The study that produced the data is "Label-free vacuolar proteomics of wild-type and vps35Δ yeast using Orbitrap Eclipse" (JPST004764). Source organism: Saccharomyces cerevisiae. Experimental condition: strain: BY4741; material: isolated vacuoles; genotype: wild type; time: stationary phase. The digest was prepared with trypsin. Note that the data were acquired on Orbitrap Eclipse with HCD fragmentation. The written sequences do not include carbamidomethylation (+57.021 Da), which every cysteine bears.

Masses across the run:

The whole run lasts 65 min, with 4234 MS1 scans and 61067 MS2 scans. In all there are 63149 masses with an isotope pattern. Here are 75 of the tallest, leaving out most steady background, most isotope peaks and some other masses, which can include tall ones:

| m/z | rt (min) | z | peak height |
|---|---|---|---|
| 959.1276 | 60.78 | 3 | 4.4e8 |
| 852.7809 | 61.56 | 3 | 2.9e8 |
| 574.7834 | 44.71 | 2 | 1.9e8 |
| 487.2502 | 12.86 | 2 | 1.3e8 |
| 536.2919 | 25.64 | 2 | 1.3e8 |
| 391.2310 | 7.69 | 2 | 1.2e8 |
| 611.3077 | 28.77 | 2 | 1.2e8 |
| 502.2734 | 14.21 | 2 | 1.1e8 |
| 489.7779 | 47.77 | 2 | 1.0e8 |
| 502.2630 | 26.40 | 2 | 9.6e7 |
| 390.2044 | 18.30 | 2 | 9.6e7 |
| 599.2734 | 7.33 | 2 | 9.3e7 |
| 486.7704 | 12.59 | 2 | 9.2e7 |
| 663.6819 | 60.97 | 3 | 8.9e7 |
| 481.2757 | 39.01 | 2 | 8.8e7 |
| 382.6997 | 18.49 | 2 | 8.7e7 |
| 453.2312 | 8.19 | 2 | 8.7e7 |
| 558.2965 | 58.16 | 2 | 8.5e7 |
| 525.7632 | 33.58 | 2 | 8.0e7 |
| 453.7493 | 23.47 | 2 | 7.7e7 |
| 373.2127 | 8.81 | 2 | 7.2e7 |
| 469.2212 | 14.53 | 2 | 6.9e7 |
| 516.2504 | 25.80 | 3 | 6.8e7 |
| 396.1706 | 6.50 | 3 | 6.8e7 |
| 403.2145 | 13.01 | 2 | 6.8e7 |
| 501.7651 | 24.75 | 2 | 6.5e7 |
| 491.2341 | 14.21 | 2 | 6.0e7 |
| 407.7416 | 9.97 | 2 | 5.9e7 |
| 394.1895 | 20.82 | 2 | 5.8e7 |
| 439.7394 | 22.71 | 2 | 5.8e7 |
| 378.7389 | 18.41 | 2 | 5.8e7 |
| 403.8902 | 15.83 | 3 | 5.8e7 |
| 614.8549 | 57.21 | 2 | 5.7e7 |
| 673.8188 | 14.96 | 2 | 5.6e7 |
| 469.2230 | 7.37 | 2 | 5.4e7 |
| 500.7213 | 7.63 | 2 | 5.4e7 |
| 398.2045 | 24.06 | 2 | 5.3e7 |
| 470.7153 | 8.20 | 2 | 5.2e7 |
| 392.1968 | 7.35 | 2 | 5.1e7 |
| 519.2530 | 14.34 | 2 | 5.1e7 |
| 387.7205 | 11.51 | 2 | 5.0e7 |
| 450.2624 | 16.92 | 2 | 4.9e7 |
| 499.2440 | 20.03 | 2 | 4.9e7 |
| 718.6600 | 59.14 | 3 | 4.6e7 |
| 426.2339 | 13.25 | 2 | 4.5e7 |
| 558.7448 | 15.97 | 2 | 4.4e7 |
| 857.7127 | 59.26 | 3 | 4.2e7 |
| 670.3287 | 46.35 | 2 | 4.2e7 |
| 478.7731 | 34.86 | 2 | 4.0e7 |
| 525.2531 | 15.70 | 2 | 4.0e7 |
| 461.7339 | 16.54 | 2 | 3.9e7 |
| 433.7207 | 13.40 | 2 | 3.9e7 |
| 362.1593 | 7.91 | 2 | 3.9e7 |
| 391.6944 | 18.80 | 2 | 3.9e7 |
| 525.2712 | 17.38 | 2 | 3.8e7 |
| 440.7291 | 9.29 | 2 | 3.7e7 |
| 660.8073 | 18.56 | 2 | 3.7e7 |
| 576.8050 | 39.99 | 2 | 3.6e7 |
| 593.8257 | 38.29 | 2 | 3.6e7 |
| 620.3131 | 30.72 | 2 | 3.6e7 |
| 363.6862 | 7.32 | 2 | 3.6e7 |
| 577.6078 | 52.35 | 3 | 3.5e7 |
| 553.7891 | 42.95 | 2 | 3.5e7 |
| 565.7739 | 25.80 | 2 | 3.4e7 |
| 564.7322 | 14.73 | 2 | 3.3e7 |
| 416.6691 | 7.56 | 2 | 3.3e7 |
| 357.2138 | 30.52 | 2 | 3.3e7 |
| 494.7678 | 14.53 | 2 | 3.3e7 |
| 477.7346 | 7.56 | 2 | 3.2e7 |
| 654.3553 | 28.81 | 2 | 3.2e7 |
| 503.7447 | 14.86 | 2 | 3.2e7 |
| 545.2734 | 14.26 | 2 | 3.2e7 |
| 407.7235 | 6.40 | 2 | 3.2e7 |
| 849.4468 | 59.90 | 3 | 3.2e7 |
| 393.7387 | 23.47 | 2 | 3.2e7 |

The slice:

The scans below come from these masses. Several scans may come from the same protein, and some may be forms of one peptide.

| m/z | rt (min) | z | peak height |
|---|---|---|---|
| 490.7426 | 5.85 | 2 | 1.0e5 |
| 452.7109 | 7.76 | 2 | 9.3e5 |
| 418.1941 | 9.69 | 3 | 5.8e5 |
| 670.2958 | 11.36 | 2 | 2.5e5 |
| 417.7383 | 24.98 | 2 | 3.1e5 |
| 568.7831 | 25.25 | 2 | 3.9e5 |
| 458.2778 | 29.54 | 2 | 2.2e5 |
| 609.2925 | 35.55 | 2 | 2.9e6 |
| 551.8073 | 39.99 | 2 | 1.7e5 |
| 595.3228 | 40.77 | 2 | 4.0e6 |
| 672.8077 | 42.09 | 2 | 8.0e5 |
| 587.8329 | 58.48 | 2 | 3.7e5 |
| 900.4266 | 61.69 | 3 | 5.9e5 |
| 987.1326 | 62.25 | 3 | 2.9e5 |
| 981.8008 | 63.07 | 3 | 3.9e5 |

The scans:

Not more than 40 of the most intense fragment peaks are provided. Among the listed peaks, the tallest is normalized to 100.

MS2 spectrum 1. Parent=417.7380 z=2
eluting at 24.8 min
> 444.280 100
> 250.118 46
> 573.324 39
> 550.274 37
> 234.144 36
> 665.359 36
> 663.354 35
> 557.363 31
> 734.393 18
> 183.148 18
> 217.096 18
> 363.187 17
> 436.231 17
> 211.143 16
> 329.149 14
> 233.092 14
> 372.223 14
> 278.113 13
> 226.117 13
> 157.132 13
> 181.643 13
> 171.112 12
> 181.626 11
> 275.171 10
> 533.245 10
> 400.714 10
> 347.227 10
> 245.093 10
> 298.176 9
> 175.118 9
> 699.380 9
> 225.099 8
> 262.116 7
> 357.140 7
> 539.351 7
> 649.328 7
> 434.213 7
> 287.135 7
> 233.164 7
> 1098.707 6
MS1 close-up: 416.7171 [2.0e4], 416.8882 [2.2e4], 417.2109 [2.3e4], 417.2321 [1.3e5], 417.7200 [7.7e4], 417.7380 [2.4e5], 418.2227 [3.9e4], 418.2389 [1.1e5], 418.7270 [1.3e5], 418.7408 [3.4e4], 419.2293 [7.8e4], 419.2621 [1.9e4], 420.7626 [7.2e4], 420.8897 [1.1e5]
Fragment ions: y2 = 234.14, y3 = 347.23, y4 = 444.28, y5 = 557.36, b2 = 278.11, y5-H2O = 539.35, a2 = 250.12, int PLS = 298.18
Likeliest peptide: NYLPLSK (95%)

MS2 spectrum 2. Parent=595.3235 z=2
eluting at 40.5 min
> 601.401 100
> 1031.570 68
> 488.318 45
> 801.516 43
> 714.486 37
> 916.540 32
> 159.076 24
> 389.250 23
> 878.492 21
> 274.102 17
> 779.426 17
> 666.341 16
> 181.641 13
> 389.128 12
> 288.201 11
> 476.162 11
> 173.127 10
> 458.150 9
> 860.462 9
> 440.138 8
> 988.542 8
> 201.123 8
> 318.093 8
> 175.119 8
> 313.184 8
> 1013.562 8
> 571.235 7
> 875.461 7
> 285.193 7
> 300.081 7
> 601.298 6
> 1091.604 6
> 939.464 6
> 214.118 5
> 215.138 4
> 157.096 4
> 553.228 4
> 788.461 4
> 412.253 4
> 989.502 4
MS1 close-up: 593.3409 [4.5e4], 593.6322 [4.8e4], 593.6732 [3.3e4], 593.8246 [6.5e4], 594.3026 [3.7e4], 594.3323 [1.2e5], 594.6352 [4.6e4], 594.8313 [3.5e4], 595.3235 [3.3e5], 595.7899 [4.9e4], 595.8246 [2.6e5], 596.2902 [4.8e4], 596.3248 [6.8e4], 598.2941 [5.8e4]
Fragment ions: y1 = 175.12, y2 = 288.20, y3 = 389.25, y4 = 488.32, y5 = 601.40, y6 = 714.49, y7 = 801.52, y8 = 916.54, y9 = 1031.57, b2 = 159.08, b3 = 274.10, b4 = 389.13, b5 = 476.16, y9-H2O = 1013.56, b5-H2O = 458.15, b6-H2O = 571.24, int SI-CO = 173.13, int SI = 201.12, int TL = 215.14, int DDS-H2O = 300.08, int DDS = 318.09
Likeliest peptide: SADDSIIVTLR (99%)

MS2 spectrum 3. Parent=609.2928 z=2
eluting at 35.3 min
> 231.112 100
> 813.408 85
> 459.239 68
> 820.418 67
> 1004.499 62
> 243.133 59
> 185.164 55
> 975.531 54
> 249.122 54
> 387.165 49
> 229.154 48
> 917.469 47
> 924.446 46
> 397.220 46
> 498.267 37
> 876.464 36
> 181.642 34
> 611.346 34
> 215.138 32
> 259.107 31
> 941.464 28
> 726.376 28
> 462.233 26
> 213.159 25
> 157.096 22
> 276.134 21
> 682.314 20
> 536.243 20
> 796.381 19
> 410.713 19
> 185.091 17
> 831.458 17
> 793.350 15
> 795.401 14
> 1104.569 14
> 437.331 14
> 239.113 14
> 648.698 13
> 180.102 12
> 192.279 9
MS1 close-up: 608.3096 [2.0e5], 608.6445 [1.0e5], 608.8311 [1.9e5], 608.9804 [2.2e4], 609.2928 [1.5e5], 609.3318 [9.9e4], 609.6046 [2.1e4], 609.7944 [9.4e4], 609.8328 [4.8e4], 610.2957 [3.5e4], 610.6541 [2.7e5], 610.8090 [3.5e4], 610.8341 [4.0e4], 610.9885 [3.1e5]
Fragment ions: y3 = 397.22, y4 = 498.27, y5 = 611.35, y6 = 726.38, y7 = 813.41, y8 = 941.46, y2-NH3 = 243.13, y7-H2O = 795.40, y7-NH3 = 796.38, y8-NH3 = 924.45, y8-H2O^2+ = 462.23, b2-H2O = 259.11, b3-H2O = 387.17, a2 = 249.12
Likeliest peptide: EFQSDLTHQL (99%)

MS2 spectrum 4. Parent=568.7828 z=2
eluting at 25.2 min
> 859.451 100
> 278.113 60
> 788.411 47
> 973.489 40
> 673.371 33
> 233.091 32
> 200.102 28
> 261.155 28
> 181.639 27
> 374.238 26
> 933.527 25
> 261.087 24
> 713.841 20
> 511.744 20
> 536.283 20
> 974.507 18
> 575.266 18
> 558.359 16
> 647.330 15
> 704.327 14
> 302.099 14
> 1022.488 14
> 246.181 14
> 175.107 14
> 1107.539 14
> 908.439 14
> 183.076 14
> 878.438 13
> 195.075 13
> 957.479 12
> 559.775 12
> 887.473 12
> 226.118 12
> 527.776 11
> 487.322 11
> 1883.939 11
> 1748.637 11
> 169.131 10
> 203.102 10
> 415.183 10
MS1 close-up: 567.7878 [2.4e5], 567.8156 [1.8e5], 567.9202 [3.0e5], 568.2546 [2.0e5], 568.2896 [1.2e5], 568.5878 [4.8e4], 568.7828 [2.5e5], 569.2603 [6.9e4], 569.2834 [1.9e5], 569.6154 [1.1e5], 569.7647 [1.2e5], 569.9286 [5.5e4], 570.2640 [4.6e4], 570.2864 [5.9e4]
Fragment ions: y2 = 261.16, y3 = 374.24, y4 = 487.32, y5 = 558.36, y7 = 788.41, y8 = 859.45, y9 = 973.49, b2 = 278.11, b2-NH3 = 261.09, prec-H2O^2+ = 559.78, int ADD = 302.10, int DDAL = 415.18
Likeliest peptide: YNADDALLNK (99%)

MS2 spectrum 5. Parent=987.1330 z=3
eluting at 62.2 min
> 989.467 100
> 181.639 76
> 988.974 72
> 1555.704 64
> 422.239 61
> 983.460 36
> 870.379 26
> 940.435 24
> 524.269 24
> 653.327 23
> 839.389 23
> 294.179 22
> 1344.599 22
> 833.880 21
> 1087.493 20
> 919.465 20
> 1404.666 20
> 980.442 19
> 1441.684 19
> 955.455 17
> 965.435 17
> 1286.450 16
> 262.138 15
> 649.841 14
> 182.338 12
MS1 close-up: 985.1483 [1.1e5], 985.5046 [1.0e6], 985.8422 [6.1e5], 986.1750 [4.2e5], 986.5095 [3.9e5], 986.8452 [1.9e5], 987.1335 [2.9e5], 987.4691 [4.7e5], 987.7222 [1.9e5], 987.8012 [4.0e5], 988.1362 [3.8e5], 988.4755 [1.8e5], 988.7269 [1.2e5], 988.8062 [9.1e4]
Fragment ions: y2 = 262.14, y4 = 524.27, y5 = 653.33, y6 = 839.39, y7 = 940.44, y8 = 1087.49, y10 = 1344.60, y12 = 1555.70, y16^2+ = 988.97, b7 = 870.38, b8 = 983.46, b12 = 1404.67, y13-NH3^2+ = 833.88, y16-NH3^2+ = 980.44, b8-H2O = 965.44, a8 = 955.46, int PPV = 294.18, int PPVQ = 422.24, y16^2+ isotope = 989.47
Likeliest peptide: LM[Oxidation]SLFM[Oxidation]DIPPVQPNEQFTWEYVDK (90%)

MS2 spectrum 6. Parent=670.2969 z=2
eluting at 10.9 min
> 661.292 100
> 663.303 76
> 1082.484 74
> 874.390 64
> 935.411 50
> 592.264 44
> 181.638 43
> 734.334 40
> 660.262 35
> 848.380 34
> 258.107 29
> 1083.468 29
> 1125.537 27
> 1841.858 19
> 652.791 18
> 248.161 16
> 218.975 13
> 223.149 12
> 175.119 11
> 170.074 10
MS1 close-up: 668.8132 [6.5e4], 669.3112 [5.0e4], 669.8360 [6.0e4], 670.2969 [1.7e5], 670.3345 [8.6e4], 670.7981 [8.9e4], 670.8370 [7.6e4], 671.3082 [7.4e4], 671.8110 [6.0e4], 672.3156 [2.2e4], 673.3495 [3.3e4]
Fragment ions: y1 = 175.12, y6 = 592.26, y7 = 663.30, y8 = 734.33, y9 = 848.38, y10 = 935.41, y11 = 1082.48, b2 = 258.11, b6-NH3 = 660.26, prec-H2O^2+ = 661.29
Likeliest peptide: QEFSNAASGSGER (99%)

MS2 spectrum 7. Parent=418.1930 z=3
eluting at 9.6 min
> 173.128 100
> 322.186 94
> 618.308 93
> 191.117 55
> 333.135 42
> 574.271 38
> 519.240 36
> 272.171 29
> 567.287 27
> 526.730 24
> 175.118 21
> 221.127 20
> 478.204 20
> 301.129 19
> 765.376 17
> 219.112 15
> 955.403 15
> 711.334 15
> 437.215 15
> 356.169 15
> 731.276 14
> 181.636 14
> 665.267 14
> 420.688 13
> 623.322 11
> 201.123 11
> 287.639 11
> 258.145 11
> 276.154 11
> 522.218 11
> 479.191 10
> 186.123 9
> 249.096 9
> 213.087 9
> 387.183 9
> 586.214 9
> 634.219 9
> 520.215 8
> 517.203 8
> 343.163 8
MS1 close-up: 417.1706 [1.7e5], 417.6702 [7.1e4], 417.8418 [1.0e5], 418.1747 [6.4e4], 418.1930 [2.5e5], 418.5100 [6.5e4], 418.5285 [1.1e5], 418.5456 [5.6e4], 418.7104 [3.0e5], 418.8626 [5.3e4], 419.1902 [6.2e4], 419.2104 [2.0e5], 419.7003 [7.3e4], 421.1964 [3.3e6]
Fragment ions: y1 = 175.12, y2 = 322.19, y3 = 437.22, y3^2+ = 219.11, y4 = 574.27, y4^2+ = 287.64, y5 = 711.33, y5^2+ = 356.17, y6^2+ = 420.69, y7 = 955.40, y7^2+ = 478.20, y8^2+ = 526.73, b2 = 201.12, a2 = 173.13, int PD = 213.09, int PDEH = 479.19, int PDEHHD = 731.28
Likeliest peptide: TVPDEHHDFR (99%)

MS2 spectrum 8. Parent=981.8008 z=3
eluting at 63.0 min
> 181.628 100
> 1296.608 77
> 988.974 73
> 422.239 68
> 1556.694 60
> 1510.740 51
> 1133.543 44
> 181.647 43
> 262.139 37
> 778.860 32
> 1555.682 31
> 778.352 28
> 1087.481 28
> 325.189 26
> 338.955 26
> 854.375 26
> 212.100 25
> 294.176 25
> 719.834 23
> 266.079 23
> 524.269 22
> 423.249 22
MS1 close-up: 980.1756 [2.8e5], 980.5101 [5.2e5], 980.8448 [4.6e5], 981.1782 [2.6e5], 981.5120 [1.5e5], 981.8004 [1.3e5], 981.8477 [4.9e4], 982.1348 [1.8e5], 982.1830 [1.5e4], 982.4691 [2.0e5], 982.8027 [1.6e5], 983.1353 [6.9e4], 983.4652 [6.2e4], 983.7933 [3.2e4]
Fragment ions: y2 = 262.14, y4 = 524.27, y12 = 1555.68, y12^2+ = 778.35, y16^2+ = 988.97, b7 = 854.38, int PPVQ = 422.24, y12^2+ isotope = 778.86
Likeliest peptide: LMSLFM[Oxidation]DIPPVQPNEQFTWEYVDK (30%) / LM[Oxidation]SLFMDIPPVQPNEQFTWEYVDK (25%)
The site of the modification is ambiguous.

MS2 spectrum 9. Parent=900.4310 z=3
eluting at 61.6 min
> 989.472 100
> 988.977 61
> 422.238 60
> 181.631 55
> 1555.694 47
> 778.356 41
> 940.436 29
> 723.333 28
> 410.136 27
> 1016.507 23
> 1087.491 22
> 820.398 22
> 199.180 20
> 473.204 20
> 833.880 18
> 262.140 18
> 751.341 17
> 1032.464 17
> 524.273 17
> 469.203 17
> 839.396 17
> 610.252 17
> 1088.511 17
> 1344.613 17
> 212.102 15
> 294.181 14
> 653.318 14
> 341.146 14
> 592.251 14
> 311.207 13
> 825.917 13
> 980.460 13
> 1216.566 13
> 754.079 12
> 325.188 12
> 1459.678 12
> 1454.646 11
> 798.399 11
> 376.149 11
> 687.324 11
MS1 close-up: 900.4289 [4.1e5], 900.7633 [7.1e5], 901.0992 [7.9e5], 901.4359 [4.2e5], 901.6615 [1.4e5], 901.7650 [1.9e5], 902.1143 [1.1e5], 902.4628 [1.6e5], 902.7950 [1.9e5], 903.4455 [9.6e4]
Compared with scan 5, the neutral mass is about 260.11 Da lighter. The peaks in common include that scan's y4, y5, y6, y7, y8, y10, y12 and y16^2+.
Fragment ions: y2 = 262.14, y4 = 524.27, y5 = 653.32, y6 = 839.40, y7 = 940.44, y8 = 1087.49, y10 = 1344.61, y12 = 1555.69, y12^2+ = 778.36, y16^2+ = 988.98, b5 = 610.25, b6 = 723.33, b7 = 820.40, b9 = 1016.51, y13-NH3^2+ = 833.88, y16-NH3^2+ = 980.46, b5-H2O = 592.25, int PN = 212.10, int PPV = 294.18, int PVQ = 325.19, int PNE = 341.15, int FM[Oxidation]D = 410.14, int PPVQ = 422.24, int QPNE = 469.20, int M[Oxidation]DIP = 473.20, y16^2+ isotope = 989.47
Likeliest peptide: SLFM[Oxidation]DIPPVQPNEQFTWEYVDK (90%)

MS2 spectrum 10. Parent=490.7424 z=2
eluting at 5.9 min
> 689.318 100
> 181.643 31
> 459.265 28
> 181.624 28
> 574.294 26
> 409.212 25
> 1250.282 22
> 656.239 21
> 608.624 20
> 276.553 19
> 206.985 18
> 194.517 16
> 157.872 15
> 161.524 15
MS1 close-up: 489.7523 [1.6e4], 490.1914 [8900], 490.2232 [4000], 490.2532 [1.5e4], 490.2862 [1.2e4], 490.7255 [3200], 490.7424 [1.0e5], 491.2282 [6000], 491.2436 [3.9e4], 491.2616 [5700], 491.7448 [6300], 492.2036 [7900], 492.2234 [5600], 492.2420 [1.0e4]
Fragment ions: y4 = 459.27, y5 = 574.29, y6 = 689.32, y7^2+ = 409.21
Likeliest peptide: YKDDGNLR (99%)

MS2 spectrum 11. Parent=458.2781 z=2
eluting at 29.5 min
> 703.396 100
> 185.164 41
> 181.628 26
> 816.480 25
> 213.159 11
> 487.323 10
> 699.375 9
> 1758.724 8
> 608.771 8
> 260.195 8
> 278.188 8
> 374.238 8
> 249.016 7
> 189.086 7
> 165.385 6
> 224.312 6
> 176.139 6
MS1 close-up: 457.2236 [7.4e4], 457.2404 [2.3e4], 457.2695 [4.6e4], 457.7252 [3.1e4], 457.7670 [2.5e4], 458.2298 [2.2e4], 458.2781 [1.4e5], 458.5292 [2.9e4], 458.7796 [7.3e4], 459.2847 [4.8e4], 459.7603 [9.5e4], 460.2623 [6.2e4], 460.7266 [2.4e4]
Fragment ions: y2 = 260.20, y3 = 374.24, y4 = 487.32, y6 = 703.40, y7 = 816.48, b2 = 213.16, a2 = 185.16
Likeliest peptide: VLSELNLK (99%)

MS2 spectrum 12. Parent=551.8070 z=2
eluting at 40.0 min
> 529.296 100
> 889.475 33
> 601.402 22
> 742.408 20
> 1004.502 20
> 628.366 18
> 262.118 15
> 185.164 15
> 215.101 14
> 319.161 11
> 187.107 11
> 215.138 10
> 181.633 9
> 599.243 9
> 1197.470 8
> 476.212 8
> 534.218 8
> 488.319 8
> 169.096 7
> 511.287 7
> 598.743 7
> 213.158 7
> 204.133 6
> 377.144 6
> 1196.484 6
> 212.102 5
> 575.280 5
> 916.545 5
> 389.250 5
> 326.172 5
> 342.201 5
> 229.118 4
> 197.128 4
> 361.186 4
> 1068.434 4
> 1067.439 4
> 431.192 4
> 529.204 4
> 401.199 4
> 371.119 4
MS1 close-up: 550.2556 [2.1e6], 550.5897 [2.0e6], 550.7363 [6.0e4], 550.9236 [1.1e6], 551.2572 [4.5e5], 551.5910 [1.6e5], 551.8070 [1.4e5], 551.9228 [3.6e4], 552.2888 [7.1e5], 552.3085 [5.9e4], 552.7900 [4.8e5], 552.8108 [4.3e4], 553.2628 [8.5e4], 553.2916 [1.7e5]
Against scan 2, the neutral mass is about 87.03 Da lighter. Recurring here: scan 2's y3, y4, y5 and y8.
Fragment ions: y3 = 389.25, y4 = 488.32, y5 = 601.40, y8 = 916.55, b4-H2O = 371.12
Likeliest peptide: ADDSIIVTLR (90%)

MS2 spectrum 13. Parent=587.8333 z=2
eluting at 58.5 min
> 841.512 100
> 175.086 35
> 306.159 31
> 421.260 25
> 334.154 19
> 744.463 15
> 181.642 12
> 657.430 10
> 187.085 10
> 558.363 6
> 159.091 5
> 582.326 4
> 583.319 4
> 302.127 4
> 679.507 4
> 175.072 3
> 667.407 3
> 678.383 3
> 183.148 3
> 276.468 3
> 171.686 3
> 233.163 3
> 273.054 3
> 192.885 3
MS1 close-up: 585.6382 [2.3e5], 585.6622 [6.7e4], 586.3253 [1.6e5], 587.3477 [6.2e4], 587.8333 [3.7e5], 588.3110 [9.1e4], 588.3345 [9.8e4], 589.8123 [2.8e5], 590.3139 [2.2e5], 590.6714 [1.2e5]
Fragment ions: y5 = 558.36, y6 = 657.43, y7 = 744.46, y8 = 841.51, y8^2+ = 421.26, b2 = 334.15, a2 = 306.16, int PSVGQL = 582.33, imm(W) = 159.09
Likeliest peptide: FWPSVGQLLK (90%)

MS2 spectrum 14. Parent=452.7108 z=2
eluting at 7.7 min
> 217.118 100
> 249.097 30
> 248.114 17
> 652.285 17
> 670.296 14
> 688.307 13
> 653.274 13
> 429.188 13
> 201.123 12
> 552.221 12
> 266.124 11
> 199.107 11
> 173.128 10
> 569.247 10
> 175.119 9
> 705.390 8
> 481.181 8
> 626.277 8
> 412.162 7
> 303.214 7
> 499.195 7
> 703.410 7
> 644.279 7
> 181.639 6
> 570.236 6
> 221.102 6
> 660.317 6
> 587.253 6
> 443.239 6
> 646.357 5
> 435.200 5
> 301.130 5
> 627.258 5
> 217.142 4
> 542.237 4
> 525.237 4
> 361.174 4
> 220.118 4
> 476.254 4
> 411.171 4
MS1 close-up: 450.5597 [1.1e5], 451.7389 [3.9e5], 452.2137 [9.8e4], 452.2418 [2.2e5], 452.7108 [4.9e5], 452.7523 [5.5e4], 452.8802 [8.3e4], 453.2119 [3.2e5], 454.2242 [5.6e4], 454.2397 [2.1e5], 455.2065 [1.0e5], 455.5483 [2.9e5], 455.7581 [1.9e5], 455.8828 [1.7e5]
Fragment ions: y2 = 217.12, b2 = 266.12, b3 = 429.19, b5 = 587.25, b6 = 688.31, y2-H2O = 199.11, b2-H2O = 248.11, b2-NH3 = 249.10, b3-NH3 = 412.16, b4-NH3 = 499.20, b5-H2O = 569.25, b6-H2O = 670.30, int HY = 301.13
Likeliest peptide: QHYSATPT (95%)

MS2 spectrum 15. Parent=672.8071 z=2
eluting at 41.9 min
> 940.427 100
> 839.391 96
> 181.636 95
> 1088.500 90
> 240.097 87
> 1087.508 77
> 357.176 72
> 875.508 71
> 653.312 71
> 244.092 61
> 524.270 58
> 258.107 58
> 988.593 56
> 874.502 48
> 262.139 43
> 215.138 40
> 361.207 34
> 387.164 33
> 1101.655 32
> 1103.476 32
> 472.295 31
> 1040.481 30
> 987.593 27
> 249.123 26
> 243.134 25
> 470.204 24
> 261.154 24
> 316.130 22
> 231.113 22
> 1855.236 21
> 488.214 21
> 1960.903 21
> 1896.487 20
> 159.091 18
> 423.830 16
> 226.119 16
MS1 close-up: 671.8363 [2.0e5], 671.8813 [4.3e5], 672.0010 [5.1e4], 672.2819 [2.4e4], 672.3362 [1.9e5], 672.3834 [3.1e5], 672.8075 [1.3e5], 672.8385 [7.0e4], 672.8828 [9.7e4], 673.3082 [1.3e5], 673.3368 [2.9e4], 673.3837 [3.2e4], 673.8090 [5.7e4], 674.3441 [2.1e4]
Against scan 9, the neutral mass is about 1354.67 Da lighter. Shared peaks include that scan's y2, y4, y5, y6 and y8.
Fragment ions: y2 = 262.14, y3 = 361.21, y4 = 524.27, y5 = 653.31, y6 = 839.39, y8 = 1087.51, b2 = 258.11, b2-H2O = 240.10, b3-H2O = 387.16, b4-H2O = 488.21, int FT-H2O = 231.11, int FT = 249.12, int WE = 316.13, imm(W) = 159.09
Likeliest peptide: EQFTWEYVDK (99%)

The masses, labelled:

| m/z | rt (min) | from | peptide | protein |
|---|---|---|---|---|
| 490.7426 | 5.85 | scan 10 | YKDDGNLR | CSC1 |
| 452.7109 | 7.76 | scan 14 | QHYSATPT | CSC1 |
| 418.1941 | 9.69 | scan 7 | TVPDEHHDFR | CSC1 |
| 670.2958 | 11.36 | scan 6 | QEFSNAASGSGER | ALE1 |
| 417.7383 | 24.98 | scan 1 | NYLPLSK | CSC1 |
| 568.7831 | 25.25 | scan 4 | YNADDALLNK | LAP3 |
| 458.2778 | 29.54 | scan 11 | VLSELNLK | LAP3 |
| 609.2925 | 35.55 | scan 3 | EFQSDLTHQL | LAP3 |
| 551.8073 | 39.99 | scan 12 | ADDSIIVTLR | LAP3 |
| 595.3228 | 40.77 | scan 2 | SADDSIIVTLR | LAP3 |
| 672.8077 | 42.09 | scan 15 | EQFTWEYVDK | LAP3 |
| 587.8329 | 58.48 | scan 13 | FWPSVGQLLK | CSC1 |
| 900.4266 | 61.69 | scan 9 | SLFM[Oxidation]DIPPVQPNEQFTWEYVDK | LAP3 |
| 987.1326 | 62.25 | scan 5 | LM[Oxidation]SLFM[Oxidation]DIPPVQPNEQFTWEYVDK | LAP3 |
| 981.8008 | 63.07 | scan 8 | LMSLFM[Oxidation]DIPPVQPNEQFTWEYVDK (only a guess) | LAP3, if the peptide is right |

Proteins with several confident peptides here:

- Scans 1, 7, 10, 13 and 14: 5 peptides of Calcium permeable stress-gated cation channel 1 (CSC1, Q06538). These scans cover residues 17-26, 67-74, 376-383, 469-478 and 735-741 of its 782 residues.
- Scans 2, 3, 4, 5, 9, 11, 12 and 15: 8 peptides of Cysteine proteinase 1, mitochondrial (LAP3, Q01532). These scans cover residues 45-54, 62-71, 115-122, 228-238 and 248-271 of its 483 residues. Scan 8 may belong here too.